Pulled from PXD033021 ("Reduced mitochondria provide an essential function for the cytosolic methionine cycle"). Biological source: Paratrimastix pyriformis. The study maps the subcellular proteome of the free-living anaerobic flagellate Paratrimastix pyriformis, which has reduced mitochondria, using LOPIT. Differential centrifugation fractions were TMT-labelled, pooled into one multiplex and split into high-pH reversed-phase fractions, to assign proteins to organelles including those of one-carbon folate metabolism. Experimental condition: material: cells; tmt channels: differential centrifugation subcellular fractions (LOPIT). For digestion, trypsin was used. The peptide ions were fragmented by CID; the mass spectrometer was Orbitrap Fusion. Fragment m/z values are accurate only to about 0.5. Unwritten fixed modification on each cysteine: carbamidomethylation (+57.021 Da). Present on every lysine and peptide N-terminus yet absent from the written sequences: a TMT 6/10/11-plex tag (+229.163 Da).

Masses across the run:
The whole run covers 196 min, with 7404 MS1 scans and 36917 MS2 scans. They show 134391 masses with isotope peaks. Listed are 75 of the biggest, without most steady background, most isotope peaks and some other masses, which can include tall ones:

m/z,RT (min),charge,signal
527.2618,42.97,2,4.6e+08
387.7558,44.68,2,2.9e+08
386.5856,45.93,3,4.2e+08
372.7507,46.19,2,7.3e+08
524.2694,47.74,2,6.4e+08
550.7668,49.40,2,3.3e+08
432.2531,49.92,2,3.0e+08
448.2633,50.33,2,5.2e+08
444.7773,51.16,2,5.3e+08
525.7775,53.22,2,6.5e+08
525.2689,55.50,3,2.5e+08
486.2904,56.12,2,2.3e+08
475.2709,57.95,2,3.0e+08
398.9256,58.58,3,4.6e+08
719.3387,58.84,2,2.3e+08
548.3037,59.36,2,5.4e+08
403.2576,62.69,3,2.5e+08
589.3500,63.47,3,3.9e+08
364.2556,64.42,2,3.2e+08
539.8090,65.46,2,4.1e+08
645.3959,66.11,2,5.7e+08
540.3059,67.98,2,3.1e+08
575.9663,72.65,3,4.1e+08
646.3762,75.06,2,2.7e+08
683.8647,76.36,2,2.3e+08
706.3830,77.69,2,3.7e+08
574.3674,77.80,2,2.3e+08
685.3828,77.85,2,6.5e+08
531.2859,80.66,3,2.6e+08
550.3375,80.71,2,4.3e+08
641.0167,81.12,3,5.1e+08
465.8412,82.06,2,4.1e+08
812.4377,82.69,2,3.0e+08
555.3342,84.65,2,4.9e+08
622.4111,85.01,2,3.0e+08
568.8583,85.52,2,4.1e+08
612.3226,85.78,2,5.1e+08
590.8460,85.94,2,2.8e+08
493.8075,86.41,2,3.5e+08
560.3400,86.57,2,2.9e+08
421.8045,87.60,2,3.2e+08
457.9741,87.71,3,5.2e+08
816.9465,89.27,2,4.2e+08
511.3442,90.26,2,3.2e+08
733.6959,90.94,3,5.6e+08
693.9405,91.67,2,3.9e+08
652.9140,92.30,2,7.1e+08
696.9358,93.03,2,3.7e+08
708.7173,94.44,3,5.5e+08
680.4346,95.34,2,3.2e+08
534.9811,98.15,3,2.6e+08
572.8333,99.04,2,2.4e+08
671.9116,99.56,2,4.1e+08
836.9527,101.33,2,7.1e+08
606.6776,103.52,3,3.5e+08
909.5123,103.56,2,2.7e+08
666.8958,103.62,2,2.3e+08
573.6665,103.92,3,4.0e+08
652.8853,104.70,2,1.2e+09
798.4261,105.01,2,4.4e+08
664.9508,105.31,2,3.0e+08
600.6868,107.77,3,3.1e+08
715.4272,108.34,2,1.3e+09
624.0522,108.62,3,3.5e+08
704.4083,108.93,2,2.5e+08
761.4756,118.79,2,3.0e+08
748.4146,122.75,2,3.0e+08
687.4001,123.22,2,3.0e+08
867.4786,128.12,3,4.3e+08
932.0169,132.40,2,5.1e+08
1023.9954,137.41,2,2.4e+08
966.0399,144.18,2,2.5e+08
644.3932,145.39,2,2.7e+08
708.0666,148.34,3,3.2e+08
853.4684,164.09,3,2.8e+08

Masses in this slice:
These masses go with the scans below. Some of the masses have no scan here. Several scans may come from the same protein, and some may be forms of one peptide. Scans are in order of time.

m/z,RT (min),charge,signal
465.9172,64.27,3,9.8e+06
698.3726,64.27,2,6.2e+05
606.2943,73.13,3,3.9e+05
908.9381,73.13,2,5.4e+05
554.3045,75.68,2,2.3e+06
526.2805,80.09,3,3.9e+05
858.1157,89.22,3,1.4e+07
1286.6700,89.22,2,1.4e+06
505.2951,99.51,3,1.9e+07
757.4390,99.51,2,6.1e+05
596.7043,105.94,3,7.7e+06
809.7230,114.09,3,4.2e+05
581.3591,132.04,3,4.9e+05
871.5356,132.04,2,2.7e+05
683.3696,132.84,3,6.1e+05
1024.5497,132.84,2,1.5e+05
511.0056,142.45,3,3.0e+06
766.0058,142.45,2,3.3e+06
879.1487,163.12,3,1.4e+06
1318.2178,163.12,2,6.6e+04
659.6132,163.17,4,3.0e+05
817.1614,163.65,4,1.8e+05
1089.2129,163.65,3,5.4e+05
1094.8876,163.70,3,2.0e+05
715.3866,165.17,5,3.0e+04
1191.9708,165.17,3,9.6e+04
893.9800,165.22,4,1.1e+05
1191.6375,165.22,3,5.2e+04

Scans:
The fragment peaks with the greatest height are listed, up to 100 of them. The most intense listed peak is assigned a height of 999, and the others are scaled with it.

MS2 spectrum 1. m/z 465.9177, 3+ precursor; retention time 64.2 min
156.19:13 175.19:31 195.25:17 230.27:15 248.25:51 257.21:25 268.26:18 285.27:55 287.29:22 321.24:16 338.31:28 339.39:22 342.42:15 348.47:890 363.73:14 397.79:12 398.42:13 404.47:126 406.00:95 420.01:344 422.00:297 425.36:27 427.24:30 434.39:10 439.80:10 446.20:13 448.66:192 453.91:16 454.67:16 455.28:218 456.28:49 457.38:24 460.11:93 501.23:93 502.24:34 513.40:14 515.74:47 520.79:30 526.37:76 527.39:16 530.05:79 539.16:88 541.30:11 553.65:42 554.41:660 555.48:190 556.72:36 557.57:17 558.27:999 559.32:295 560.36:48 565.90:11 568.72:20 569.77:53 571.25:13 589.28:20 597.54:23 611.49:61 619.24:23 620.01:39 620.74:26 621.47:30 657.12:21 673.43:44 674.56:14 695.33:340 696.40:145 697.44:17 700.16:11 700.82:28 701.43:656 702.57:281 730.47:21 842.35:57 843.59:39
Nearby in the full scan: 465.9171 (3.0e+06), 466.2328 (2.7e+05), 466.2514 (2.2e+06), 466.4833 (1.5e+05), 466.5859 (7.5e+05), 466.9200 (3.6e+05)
Shortlist:
- GPAVFHGYYR (confidence 0.99)
From: Long chain acyl-CoA synthetase 7 (PAPYR_5786, A0ABQ8UL13)
Matched peaks: 175.19 -> y1; 501.23 -> y3; 558.27 -> y4; 695.33 -> y5; 348.47 -> y5(2+); 842.35 -> y6; 422.00 -> y6(2+); 287.29 -> b1; 455.28 -> b3; 554.41 -> b4; 701.43 -> b5; 420.01 -> b6(2+); 448.66 -> b7(2+); 611.49 -> b9(2+); 427.24 -> a3; 526.37 -> a4; 460.11 -> p-H2O(3+); 456.28 -> b3 M+1; 502.24 -> y3 M+1; 559.32 -> y4 M+1; 696.40 -> y5 M+1; 702.57 -> b5 M+1

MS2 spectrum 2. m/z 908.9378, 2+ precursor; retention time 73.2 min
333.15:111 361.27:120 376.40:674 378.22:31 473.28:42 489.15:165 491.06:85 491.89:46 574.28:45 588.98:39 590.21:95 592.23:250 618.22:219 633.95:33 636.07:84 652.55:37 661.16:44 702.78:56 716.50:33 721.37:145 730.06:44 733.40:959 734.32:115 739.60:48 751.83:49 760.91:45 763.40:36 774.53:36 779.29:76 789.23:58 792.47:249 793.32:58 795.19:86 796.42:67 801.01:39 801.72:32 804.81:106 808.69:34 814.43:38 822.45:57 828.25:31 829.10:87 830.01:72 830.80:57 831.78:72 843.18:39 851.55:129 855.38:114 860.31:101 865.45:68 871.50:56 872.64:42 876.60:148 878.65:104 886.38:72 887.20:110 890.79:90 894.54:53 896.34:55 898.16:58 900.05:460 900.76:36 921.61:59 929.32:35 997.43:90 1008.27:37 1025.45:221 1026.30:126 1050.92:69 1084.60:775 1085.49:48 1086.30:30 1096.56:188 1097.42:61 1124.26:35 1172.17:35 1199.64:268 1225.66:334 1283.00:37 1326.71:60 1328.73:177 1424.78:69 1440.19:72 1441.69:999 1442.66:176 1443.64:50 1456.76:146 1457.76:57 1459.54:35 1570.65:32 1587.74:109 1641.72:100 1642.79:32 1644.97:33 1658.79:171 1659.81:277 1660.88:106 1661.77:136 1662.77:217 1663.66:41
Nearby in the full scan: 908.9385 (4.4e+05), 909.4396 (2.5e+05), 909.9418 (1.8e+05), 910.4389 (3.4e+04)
Shortlist:
- MQEDYEAETDK (confidence 0.99)
From: WD repeat protein (PAPYR_5491, A0ABQ8UHM2)
Matched peaks: 376.40 -> y1; 721.37 -> y4; 792.47 -> y5; 921.61 -> y6; 1084.60 -> y7; 1199.64 -> y8; 1328.73 -> y9; 1456.76 -> y10; 361.27 -> b1; 733.40 -> b4; 896.34 -> b5; 1025.45 -> b6; 1096.56 -> b7; 1225.66 -> b8; 1326.71 -> b9; 1441.69 -> b10; 473.28 -> y2-H2O; 774.53 -> y5-H2O; 716.50 -> b4-NH3; 333.15 -> a1; 900.05 -> p-H2O(2+); 734.32 -> b4 M+1; 793.32 -> y5 M+1; 1026.30 -> b6 M+1; 1085.49 -> y7 M+1; 1097.42 -> b7 M+1; 1442.66 -> b10 M+1; 1457.76 -> y10 M+1

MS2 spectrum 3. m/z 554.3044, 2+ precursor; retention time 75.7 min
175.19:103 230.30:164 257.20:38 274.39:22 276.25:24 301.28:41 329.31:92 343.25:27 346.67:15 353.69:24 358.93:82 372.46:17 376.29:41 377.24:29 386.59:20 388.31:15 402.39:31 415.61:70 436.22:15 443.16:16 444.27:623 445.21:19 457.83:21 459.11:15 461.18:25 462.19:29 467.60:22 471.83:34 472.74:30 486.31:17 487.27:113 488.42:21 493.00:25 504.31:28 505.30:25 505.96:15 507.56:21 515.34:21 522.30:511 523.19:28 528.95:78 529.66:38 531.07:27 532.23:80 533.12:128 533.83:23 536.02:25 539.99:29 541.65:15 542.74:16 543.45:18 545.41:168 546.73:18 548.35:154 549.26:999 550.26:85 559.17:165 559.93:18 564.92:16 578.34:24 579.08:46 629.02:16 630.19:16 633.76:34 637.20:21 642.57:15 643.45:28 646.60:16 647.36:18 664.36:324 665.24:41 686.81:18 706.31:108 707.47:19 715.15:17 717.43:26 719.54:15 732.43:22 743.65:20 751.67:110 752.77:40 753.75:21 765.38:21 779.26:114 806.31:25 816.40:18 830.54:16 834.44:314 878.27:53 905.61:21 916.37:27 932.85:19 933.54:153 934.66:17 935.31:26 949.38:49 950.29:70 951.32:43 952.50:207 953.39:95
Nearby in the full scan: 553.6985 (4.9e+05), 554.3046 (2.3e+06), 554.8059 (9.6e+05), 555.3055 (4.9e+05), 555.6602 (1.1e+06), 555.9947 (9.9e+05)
Shortlist:
- VDDFQVR (confidence 0.99)
From: Histone deacetylase complex subunit SAP18 (PAPYR_3402, A0ABQ8UQ20)
Matched peaks: 175.19 -> y1; 274.39 -> y2; 402.39 -> y3; 549.26 -> y4; 664.36 -> y5; 779.26 -> y6; 329.31 -> b1; 444.27 -> b2; 559.17 -> b3; 706.31 -> b4; 834.44 -> b5; 933.54 -> b6; 257.20 -> y2-NH3; 916.37 -> b6-NH3; 301.28 -> a1; 545.41 -> p-H2O(2+); 445.21 -> b2 M+1; 550.26 -> y4 M+1; 665.24 -> y5 M+1; 707.47 -> b4 M+1; 934.66 -> b6 M+1

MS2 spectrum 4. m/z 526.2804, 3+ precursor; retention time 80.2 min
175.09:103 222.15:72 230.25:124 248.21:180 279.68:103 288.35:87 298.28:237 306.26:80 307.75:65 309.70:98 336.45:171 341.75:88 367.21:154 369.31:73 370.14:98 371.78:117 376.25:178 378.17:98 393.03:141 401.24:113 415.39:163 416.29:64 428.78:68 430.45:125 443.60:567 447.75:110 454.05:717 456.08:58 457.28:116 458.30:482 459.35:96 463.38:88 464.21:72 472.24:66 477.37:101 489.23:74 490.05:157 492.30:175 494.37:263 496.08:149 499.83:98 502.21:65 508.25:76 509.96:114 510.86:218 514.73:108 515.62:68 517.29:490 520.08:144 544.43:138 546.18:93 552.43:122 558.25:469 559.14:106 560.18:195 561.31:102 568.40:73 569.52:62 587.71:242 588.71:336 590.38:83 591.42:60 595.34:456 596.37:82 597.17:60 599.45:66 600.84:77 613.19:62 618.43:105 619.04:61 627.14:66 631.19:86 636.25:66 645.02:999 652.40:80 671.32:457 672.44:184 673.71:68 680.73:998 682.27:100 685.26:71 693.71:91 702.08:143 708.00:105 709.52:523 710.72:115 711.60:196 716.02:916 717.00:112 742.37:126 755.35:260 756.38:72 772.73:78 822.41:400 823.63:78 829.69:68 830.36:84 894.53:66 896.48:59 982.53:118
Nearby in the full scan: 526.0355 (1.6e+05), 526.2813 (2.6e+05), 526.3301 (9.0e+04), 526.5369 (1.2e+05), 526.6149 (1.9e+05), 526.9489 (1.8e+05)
Shortlist:
- YVCGLCHGILR (confidence 0.99)
From: TRAF-type domain-containing protein (PAPYR_8120, A0ABQ8UE37)
Matched peaks: 175.09 -> y1; 401.24 -> y3; 458.30 -> y4; 595.34 -> y5; 298.28 -> y5(2+); 755.35 -> y6; 378.17 -> y6(2+); 463.38 -> y8(2+); 492.30 -> b2; 652.40 -> b3; 822.41 -> b5; 982.53 -> b6; 560.18 -> b7(2+); 588.71 -> b8(2+); 645.02 -> b9(2+); 702.08 -> b10(2+); 459.35 -> y4 M+1; 596.37 -> y5 M+1; 756.38 -> y6 M+1

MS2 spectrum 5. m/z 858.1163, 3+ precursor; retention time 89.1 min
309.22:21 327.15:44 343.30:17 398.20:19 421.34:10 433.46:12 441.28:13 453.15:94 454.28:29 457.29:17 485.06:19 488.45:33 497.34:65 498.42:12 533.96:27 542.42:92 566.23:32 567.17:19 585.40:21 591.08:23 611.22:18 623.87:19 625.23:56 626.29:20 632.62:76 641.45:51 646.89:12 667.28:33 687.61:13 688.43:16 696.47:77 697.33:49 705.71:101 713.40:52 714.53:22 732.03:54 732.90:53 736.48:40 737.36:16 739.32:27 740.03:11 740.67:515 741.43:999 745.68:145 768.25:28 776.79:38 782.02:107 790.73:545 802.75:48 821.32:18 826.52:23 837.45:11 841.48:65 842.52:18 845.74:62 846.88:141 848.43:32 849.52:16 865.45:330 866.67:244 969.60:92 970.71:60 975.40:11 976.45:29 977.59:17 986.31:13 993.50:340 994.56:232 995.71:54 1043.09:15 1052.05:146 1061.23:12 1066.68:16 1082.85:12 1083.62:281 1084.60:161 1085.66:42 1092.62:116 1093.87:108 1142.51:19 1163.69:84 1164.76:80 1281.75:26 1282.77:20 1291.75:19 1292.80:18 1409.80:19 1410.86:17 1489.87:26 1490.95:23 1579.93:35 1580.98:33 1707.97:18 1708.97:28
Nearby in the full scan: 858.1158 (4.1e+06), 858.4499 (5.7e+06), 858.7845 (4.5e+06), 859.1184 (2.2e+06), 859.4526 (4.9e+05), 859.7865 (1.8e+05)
Shortlist:
- LNQQQQNPTQAVQPTTIYDR (confidence 0.99)
From: Long chain acyl-CoA synthetase 7 (PAPYR_5786, A0ABQ8UL13)
Matched peaks: 453.15 -> y3; 566.23 -> y4; 667.28 -> y5; 865.45 -> y7; 993.50 -> y8; 497.34 -> y8(2+); 1092.62 -> y9; 1163.69 -> y10; 1489.87 -> y13; 745.68 -> y13(2+); 585.40 -> b3; 713.40 -> b4; 841.48 -> b5; 969.60 -> b6; 1083.62 -> b7; 542.42 -> b7(2+); 1281.75 -> b9; 1409.80 -> b10; 705.71 -> b10(2+); 740.67 -> b11(2+); 1579.93 -> b12; 790.73 -> b12(2+); 848.43 -> y7-NH3; 976.45 -> y8-NH3; 736.48 -> y13-H2O(2+); 732.03 -> b11-H2O(2+); 1052.05 -> b17-H2O(2+) or b17-NH3(2+); 454.28 -> y3 M+1; 714.53 -> b4 M+1; 842.52 -> b5 M+1; 849.52 -> y7-NH3 M+1; 970.71 -> b6 M+1; 977.59 -> y8-NH3 M+1; 1084.60 -> b7 M+1; 1282.77 -> b9 M+1; 1410.86 -> b10 M+1; 1490.95 -> y13 M+1; 1580.98 -> b12 M+1

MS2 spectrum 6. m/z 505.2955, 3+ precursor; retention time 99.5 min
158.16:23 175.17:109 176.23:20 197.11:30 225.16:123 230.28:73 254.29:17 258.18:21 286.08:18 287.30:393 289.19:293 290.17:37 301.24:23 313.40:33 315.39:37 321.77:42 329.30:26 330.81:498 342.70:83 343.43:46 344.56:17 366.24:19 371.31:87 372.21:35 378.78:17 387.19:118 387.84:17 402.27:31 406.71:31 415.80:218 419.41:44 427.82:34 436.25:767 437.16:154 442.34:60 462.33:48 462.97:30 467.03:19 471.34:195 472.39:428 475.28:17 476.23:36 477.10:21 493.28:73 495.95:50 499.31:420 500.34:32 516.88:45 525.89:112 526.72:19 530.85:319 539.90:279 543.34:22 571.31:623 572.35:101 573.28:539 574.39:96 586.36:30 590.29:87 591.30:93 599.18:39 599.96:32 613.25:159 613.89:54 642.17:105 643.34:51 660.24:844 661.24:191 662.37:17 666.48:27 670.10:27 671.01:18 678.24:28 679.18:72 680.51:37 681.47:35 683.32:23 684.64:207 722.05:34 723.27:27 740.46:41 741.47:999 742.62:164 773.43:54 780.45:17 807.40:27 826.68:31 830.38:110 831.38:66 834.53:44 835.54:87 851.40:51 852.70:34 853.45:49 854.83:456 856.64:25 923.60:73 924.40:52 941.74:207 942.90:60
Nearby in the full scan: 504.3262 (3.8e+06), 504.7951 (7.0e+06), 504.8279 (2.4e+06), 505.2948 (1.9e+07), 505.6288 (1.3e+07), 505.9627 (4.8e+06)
Shortlist:
- IVELGISHFGGR (confidence 0.99)
From: Long chain acyl-CoA synthetase 7 (PAPYR_5786, A0ABQ8UL13)
Matched peaks: 175.17 -> y1; 289.19 -> y3; 436.25 -> y4; 573.28 -> y5; 287.30 -> y5(2+); 660.24 -> y6; 330.81 -> y6(2+); 773.43 -> y7; 387.19 -> y7(2+); 830.38 -> y8; 415.80 -> y8(2+); 472.39 -> y9(2+); 586.36 -> y11(2+); 442.34 -> b2; 571.31 -> b3; 684.64 -> b4; 741.47 -> b5; 371.31 -> b5(2+); 941.74 -> b7; 471.34 -> b7(2+); 539.90 -> b8(2+); 613.25 -> b9(2+); 642.17 -> b10(2+); 666.48 -> b4-H2O; 530.85 -> b8-H2O(2+); 543.34 -> a3; 499.31 -> p-H2O(3+); 437.16 -> y4 M+1; 572.35 -> b3 M+1; 574.39 -> y5 M+1; 661.24 -> y6 M+1; 742.62 -> b5 M+1; 831.38 -> y8 M+1; 942.90 -> b7 M+1

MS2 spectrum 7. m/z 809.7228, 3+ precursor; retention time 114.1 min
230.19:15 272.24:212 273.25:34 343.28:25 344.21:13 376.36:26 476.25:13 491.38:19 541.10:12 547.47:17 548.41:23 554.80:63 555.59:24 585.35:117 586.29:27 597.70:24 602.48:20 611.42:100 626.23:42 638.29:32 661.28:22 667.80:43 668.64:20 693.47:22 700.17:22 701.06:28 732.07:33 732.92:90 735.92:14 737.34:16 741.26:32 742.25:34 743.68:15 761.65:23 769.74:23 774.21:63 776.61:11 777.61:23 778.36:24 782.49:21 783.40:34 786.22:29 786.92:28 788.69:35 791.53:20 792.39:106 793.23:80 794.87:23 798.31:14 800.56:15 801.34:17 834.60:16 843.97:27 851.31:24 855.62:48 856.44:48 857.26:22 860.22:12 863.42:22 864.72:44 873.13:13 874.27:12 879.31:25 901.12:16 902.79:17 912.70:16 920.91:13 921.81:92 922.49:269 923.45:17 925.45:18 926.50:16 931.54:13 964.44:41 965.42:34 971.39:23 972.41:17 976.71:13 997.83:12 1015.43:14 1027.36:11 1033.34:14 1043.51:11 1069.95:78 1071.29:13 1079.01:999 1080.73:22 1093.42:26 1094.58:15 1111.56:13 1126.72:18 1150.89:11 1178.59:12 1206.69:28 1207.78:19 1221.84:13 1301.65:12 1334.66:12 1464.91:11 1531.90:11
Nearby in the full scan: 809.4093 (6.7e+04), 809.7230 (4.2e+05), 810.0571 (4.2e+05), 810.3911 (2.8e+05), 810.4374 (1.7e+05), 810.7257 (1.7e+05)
Shortlist:
- LPADDN(+0.98)DHLLETYDPTDPR (confidence 0.98)
From: Long chain acyl-CoA synthetase 7 (PAPYR_5786, A0ABQ8UL13)
Matched peaks: 272.24 -> y2; 585.35 -> y5; 700.17 -> y6; 863.42 -> y7; 964.44 -> y8; 1093.42 -> y9; 1206.69 -> y10; 843.97 -> y14(2+); 343.28 -> b1; 626.23 -> b4; 741.26 -> b5; 856.44 -> b6; 971.39 -> b7; 554.80 -> b8(2+); 611.42 -> b9(2+); 667.80 -> b10(2+); 864.72 -> b13(2+); 921.81 -> b14(2+); 586.29 -> y5 M+1; 857.26 -> b6 M+1; 972.41 -> b7 M+1; 1094.58 -> y9 M+1; 1207.78 -> y10 M+1

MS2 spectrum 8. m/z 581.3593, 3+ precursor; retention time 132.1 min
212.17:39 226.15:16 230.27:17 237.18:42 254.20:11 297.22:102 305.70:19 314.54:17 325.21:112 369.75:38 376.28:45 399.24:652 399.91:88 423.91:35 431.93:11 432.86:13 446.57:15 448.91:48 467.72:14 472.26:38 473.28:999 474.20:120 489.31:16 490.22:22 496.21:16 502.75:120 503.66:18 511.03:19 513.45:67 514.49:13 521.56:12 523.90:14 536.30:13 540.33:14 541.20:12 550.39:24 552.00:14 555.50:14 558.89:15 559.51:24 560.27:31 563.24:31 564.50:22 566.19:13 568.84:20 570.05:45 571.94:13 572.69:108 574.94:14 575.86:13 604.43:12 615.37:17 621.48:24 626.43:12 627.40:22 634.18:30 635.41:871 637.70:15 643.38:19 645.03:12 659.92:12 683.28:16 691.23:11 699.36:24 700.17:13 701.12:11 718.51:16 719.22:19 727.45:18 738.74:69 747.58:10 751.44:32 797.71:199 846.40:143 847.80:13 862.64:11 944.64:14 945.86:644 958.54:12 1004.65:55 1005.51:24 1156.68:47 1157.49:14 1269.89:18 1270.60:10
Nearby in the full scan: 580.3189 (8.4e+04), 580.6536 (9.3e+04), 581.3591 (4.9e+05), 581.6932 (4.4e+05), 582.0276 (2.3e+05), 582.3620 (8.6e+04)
Shortlist:
- LIDAGFVPGGIPK (confidence 0.99)
From: WIBG Mago-binding domain-containing protein (PAPYR_5185, A0ABQ8ULR1)
Matched peaks: 376.28 -> y1; 473.28 -> y2; 237.18 -> y2(2+); 797.71 -> y6; 399.24 -> y6(2+); 448.91 -> y7(2+); 699.36 -> b5; 846.40 -> b6; 423.91 -> b6(2+); 945.86 -> b7; 550.39 -> b9(2+); 1156.68 -> b10; 635.41 -> b11(2+); 570.05 -> b10-H2O(2+); 474.20 -> y2 M+1; 700.17 -> b5 M+1; 1157.49 -> b10 M+1

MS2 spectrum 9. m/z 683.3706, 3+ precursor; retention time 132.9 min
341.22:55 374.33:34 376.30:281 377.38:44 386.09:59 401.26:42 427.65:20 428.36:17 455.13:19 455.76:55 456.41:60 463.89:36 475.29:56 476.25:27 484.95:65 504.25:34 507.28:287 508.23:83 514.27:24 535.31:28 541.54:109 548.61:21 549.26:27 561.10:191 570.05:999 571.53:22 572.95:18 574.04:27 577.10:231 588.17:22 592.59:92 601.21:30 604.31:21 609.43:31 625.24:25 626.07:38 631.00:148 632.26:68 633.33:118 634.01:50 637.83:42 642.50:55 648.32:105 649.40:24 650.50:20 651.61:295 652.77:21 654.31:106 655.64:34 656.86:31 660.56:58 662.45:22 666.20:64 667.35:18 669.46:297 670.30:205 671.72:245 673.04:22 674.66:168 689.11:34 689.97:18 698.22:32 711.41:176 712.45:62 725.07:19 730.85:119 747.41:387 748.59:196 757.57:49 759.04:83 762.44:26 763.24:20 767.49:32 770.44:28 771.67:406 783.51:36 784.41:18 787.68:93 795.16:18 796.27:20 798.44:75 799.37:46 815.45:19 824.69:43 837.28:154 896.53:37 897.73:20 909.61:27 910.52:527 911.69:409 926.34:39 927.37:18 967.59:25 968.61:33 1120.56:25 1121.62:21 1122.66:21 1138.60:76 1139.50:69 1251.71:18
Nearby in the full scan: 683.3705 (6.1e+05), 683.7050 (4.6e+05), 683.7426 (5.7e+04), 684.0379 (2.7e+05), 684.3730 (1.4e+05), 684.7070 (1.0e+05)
Shortlist:
- SFALVYPDQSGFMK (confidence 0.99)
From: Histone deacetylase complex subunit SAP18 (PAPYR_3402, A0ABQ8UQ20)
Matched peaks: 376.30 -> y1; 507.28 -> y2; 654.31 -> y3; 711.41 -> y4; 798.44 -> y5; 1138.60 -> y8; 570.05 -> y8(2+); 651.61 -> y9(2+); 535.31 -> b3; 648.32 -> b4; 747.41 -> b5; 910.52 -> b6; 504.25 -> b7(2+); 1122.66 -> b8; 669.46 -> b10(2+); 771.67 -> b12(2+); 837.28 -> b13(2+); 377.38 -> y1 M+1; 508.23 -> y2 M+1; 649.40 -> b4 M+1; 712.45 -> y4 M+1; 748.59 -> b5 M+1; 799.37 -> y5 M+1; 1139.50 -> y8 M+1

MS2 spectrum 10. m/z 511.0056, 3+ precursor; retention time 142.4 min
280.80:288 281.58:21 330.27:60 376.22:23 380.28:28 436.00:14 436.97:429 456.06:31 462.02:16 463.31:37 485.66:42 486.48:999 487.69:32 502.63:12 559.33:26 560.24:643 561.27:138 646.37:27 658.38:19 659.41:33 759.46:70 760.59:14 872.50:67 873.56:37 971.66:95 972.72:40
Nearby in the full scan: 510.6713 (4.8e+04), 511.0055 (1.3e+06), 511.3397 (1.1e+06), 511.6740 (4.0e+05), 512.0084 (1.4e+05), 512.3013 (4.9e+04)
Shortlist:
- FVVALIVPSK (confidence 0.99)
From: Long chain acyl-CoA synthetase 7 (PAPYR_5786, A0ABQ8UL13)
Matched peaks: 376.22 -> y1; 463.31 -> y2; 560.24 -> y3; 280.80 -> y3(2+); 659.41 -> y4; 330.27 -> y4(2+); 646.37 -> b4; 759.46 -> b5; 380.28 -> b5(2+); 872.50 -> b6; 436.97 -> b6(2+); 971.66 -> b7; 486.48 -> b7(2+); 561.27 -> y3 M+1; 760.59 -> b5 M+1; 873.56 -> b6 M+1; 972.72 -> b7 M+1

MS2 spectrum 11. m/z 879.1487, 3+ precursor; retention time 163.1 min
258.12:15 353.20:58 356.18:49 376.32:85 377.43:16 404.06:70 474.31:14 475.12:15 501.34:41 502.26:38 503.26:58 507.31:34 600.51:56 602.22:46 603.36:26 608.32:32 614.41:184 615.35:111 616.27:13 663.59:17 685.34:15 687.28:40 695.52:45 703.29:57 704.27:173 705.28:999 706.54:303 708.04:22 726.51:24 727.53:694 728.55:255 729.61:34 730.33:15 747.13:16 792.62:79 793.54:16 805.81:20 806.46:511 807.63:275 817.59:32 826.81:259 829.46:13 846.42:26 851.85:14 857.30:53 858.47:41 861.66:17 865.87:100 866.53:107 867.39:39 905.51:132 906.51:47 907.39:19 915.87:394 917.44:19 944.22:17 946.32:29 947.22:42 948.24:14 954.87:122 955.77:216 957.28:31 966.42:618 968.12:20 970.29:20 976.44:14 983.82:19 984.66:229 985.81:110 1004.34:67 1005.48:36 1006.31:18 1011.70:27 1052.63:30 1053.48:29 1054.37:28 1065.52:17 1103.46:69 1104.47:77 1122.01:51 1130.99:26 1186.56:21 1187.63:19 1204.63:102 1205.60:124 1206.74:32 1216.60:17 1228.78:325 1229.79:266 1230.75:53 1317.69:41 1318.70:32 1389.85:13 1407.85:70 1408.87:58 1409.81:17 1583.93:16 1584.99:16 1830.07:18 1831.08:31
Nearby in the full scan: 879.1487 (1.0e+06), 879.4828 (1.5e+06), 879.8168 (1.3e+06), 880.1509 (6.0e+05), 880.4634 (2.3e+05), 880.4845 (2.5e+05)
Shortlist:
- SLALLPCPFPEEFVTPTMK (confidence 0.99)
From: Long chain acyl-CoA synthetase 7 (PAPYR_5786, A0ABQ8UL13)
Matched peaks: 376.32 -> y1; 507.31 -> y2; 608.32 -> y3; 705.28 -> y4; 353.20 -> y4(2+); 806.46 -> y5; 905.51 -> y6; 1052.63 -> y7; 1407.85 -> y10; 704.27 -> y10(2+); 826.81 -> y12(2+); 954.87 -> y14(2+); 1011.70 -> y15(2+); 501.34 -> b3; 614.41 -> b4; 727.53 -> b5; 984.66 -> b7; 1228.78 -> b9; 1583.93 -> b12; 792.62 -> b12(2+); 865.87 -> b13(2+); 1830.07 -> b14; 915.87 -> b14(2+); 966.42 -> b15(2+); 695.52 -> y10-H2O(2+); 817.59 -> y12-H2O(2+); 377.43 -> y1 M+1; 728.55 -> b5 M+1; 807.63 -> y5 M+1; 985.81 -> b7 M+1; 1229.79 -> b9 M+1; 1408.87 -> y10 M+1; 1584.99 -> b12 M+1

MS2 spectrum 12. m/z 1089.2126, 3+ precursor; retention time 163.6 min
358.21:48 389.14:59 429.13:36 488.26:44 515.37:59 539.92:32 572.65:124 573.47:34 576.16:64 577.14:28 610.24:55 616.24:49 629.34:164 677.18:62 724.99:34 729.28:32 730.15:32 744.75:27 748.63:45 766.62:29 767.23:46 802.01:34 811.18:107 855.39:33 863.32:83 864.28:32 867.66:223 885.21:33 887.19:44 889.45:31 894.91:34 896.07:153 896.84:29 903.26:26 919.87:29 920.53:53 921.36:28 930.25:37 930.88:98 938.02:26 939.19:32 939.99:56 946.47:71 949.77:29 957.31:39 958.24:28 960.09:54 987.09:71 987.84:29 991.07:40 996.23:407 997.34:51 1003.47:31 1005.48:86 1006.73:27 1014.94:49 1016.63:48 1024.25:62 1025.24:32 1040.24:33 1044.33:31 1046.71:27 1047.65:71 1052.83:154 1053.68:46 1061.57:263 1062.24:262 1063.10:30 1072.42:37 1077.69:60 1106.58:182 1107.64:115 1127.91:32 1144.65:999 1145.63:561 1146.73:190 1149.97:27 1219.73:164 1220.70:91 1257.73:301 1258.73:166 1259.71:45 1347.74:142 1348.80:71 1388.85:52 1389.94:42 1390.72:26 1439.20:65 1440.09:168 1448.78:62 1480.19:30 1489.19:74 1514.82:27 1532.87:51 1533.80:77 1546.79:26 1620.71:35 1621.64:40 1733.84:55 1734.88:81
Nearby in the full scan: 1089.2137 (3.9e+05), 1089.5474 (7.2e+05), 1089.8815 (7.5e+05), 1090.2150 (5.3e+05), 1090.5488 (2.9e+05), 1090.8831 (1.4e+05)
Shortlist:
- QAFTADGWLQTGDIGSMLPTGCLQVVDR (confidence 0.99)
From: Long chain acyl-CoA synthetase 7 (PAPYR_5786, A0ABQ8UL13)
Matched peaks: 488.26 -> y4; 889.45 -> y7; 946.47 -> y8; 1047.65 -> y9; 1144.65 -> y10; 1257.73 -> y11; 629.34 -> y11(2+); 1388.85 -> y12; 1532.87 -> y14; 960.09 -> y18(2+); 358.21 -> b1; 920.53 -> b7; 1106.58 -> b8; 1219.73 -> b9; 1347.74 -> b10; 1448.78 -> b11; 811.18 -> b13(2+); 1733.84 -> b14; 867.66 -> b14(2+); 896.07 -> b15(2+); 1005.48 -> b17(2+); 1061.57 -> b18(2+); 1514.82 -> y14-H2O; 996.23 -> b17-H2O(2+); 1052.83 -> b18-H2O(2+); 921.36 -> b7 M+1; 1107.64 -> b8 M+1; 1145.63 -> y10 M+1; 1220.70 -> b9 M+1; 1258.73 -> y11 M+1; 1348.80 -> b10 M+1

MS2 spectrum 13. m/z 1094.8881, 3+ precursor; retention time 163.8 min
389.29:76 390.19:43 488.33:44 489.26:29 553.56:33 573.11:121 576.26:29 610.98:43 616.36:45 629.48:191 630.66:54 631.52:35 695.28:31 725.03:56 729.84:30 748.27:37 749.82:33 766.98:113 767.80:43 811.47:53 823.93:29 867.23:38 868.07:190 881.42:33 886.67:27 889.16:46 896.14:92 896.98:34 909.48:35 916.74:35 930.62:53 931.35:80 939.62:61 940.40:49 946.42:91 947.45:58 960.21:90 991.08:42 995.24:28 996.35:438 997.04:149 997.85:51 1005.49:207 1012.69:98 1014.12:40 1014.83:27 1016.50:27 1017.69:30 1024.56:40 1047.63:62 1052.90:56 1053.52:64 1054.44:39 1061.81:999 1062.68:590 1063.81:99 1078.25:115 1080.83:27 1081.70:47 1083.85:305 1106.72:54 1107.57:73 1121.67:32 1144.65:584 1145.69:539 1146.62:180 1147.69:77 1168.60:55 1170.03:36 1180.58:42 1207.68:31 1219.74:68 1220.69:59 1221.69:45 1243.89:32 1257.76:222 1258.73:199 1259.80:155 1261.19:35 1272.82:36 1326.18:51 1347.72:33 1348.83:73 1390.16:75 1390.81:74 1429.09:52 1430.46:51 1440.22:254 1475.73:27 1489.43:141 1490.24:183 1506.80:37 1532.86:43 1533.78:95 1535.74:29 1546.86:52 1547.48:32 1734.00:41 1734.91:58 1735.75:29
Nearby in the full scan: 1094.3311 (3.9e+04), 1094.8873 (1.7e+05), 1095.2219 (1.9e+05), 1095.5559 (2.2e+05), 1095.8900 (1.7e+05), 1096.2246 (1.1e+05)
Shortlist:
- QAFTADGWLQTGDIGSM(+15.99)LPTGCLQVVDR with an M+1 precursor (confidence 0.85)
From: Long chain acyl-CoA synthetase 7 (PAPYR_5786, A0ABQ8UL13)
Matched peaks: 389.29 -> y3; 488.33 -> y4; 616.36 -> y5; 946.42 -> y8; 1047.63 -> y9; 1144.65 -> y10; 573.11 -> y10(2+); 1257.76 -> y11; 629.48 -> y11(2+); 889.16 -> y16(2+); 576.26 -> b3; 1106.72 -> b8; 1219.74 -> b9; 1347.72 -> b10; 1734.00 -> b14; 896.14 -> b15(2+); 947.45 -> y8 M+1; 1220.69 -> b9 M+1; 1258.73 -> y11 M+1

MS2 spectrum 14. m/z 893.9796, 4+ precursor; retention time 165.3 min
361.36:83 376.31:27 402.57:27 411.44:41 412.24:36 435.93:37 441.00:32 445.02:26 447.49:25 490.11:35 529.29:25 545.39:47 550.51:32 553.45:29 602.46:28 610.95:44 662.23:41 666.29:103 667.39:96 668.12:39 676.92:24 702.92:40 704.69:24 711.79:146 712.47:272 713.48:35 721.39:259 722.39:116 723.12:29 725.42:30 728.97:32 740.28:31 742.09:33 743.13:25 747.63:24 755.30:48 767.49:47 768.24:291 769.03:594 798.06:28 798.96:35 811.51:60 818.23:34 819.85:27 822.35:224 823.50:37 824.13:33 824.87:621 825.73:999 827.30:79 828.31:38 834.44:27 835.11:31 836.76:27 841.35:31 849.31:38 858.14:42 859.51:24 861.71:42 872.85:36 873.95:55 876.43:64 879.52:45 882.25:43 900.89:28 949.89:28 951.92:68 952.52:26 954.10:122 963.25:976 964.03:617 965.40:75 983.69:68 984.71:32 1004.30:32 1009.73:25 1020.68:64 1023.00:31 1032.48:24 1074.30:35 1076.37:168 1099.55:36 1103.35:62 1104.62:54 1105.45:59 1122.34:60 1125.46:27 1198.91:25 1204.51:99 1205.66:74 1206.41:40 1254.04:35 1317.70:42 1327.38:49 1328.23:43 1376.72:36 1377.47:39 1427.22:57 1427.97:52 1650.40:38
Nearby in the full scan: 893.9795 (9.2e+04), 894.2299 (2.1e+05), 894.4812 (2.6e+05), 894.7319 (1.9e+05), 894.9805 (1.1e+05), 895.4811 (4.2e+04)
Shortlist:
- LNHFEIPASLALLPCPFPEEFVTPTM(+15.99)K (confidence 0.90)
From: Long chain acyl-CoA synthetase 7 (PAPYR_5786, A0ABQ8UL13)
Matched peaks: 376.31 -> y1; 721.39 -> y4; 361.36 -> y4(2+); 822.35 -> y5; 963.25 -> y14(2+); 1076.37 -> y16(2+); 711.79 -> b11(2+); 768.24 -> b12(2+); 824.87 -> b13(2+); 722.39 -> y4 M+1; 823.50 -> y5 M+1

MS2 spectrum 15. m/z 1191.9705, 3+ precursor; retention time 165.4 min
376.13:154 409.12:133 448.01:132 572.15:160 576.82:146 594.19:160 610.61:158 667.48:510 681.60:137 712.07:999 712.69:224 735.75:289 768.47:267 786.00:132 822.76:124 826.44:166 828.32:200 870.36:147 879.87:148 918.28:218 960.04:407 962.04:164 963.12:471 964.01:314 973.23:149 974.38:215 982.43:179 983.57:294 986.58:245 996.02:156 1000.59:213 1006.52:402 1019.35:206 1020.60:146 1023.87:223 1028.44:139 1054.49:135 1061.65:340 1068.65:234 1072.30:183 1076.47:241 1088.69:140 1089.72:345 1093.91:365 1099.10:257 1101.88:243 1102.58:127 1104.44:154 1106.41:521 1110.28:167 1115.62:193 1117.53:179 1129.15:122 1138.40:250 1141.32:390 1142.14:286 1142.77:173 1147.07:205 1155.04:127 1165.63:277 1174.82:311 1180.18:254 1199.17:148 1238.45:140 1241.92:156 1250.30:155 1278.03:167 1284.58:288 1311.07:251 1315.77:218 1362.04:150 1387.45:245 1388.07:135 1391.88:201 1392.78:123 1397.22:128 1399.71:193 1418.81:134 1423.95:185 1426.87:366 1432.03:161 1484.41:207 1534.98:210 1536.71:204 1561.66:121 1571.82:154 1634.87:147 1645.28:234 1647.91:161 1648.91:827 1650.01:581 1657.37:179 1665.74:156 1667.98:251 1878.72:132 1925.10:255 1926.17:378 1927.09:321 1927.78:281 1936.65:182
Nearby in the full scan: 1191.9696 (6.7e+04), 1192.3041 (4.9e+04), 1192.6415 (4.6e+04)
Shortlist:
- LNHFEIPASLALLPCPFPEEFVTPTM(+15.99)K with an M+1 precursor (confidence 0.99)
From: Long chain acyl-CoA synthetase 7 (PAPYR_5786, A0ABQ8UL13)
Matched peaks: 376.13 -> y1; 1068.65 -> y7; 786.00 -> y11(2+); 1667.98 -> y12; 1925.10 -> y14; 963.12 -> y14(2+); 1076.47 -> y16(2+); 594.19 -> b3; 870.36 -> b5; 983.57 -> b6; 712.07 -> b11(2+); 768.47 -> b12(2+); 1648.91 -> b13; 1426.87 -> b23(2+); 1650.01 -> b13 M+1

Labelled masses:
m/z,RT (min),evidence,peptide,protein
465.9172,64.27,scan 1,GPAVFHGYYR,Long chain acyl-CoA synthetase 7 (A0ABQ8UL13)
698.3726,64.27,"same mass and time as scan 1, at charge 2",GPAVFHGYYR,Long chain acyl-CoA synthetase 7 (A0ABQ8UL13)
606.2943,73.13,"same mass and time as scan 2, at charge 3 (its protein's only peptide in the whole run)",MQEDYEAETDK,WD repeat protein (A0ABQ8UHM2) (rests on one peptide)
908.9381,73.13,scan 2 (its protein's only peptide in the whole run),MQEDYEAETDK,WD repeat protein (A0ABQ8UHM2) (rests on one peptide)
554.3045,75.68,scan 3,VDDFQVR,Histone deacetylase complex subunit SAP18 (A0ABQ8UQ20)
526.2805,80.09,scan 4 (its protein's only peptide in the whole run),YVCGLCHGILR,TRAF-type domain-containing protein (A0ABQ8UE37) (rests on one peptide)
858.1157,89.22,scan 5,LNQQQQNPTQAVQPTTIYDR,Long chain acyl-CoA synthetase 7 (A0ABQ8UL13)
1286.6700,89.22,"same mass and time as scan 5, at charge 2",LNQQQQNPTQAVQPTTIYDR,Long chain acyl-CoA synthetase 7 (A0ABQ8UL13)
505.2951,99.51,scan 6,IVELGISHFGGR,Long chain acyl-CoA synthetase 7 (A0ABQ8UL13)
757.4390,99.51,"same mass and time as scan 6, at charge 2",IVELGISHFGGR,Long chain acyl-CoA synthetase 7 (A0ABQ8UL13)
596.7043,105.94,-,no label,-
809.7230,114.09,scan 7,LPADDN(+0.98)DHLLETYDPTDPR,Long chain acyl-CoA synthetase 7 (A0ABQ8UL13)
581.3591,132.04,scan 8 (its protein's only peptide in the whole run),LIDAGFVPGGIPK,WIBG Mago-binding domain-containing protein (A0ABQ8ULR1) (rests on one peptide)
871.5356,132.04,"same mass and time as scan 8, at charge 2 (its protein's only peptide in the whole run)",LIDAGFVPGGIPK,WIBG Mago-binding domain-containing protein (A0ABQ8ULR1) (rests on one peptide)
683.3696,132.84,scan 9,SFALVYPDQSGFMK,Histone deacetylase complex subunit SAP18 (A0ABQ8UQ20)
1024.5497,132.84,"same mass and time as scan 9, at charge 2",SFALVYPDQSGFMK,Histone deacetylase complex subunit SAP18 (A0ABQ8UQ20)
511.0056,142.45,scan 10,FVVALIVPSK,Long chain acyl-CoA synthetase 7 (A0ABQ8UL13)
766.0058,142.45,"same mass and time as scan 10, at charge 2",FVVALIVPSK,Long chain acyl-CoA synthetase 7 (A0ABQ8UL13)
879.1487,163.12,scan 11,SLALLPCPFPEEFVTPTMK,Long chain acyl-CoA synthetase 7 (A0ABQ8UL13)
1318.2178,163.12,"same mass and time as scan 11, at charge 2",SLALLPCPFPEEFVTPTMK,Long chain acyl-CoA synthetase 7 (A0ABQ8UL13)
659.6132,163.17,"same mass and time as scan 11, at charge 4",SLALLPCPFPEEFVTPTMK,Long chain acyl-CoA synthetase 7 (A0ABQ8UL13)
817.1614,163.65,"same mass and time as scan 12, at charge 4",QAFTADGWLQTGDIGSMLPTGCLQVVDR,Long chain acyl-CoA synthetase 7 (A0ABQ8UL13)
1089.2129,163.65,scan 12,QAFTADGWLQTGDIGSMLPTGCLQVVDR,Long chain acyl-CoA synthetase 7 (A0ABQ8UL13)
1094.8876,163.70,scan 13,QAFTADGWLQTGDIGSM(+15.99)LPTGCLQVVDR with an M+1 precursor,Long chain acyl-CoA synthetase 7 (A0ABQ8UL13)
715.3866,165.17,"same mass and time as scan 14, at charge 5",LNHFEIPASLALLPCPFPEEFVTPTM(+15.99)K,Long chain acyl-CoA synthetase 7 (A0ABQ8UL13)
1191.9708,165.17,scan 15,LNHFEIPASLALLPCPFPEEFVTPTM(+15.99)K with an M+1 precursor,Long chain acyl-CoA synthetase 7 (A0ABQ8UL13)
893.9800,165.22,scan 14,LNHFEIPASLALLPCPFPEEFVTPTM(+15.99)K,Long chain acyl-CoA synthetase 7 (A0ABQ8UL13)
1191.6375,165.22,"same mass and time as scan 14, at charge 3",LNHFEIPASLALLPCPFPEEFVTPTM(+15.99)K,Long chain acyl-CoA synthetase 7 (A0ABQ8UL13)

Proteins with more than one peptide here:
- Scans 1, 5, 6, 7, 10, 11, 12, 13, 14 and 15: 8 peptides of Long chain acyl-CoA synthetase 7 (PAPYR_5786, A0ABQ8UL13). These scans cover residues 183-201, 309-320, 380-399, 500-509, 516-543, 584-593 and 638-664 of its 722 residues.
- Scans 3 and 9: 2 peptides of Histone deacetylase complex subunit SAP18 (PAPYR_3402, A0ABQ8UQ20). These scans cover residues 39-45 and 85-98 of its 139 residues.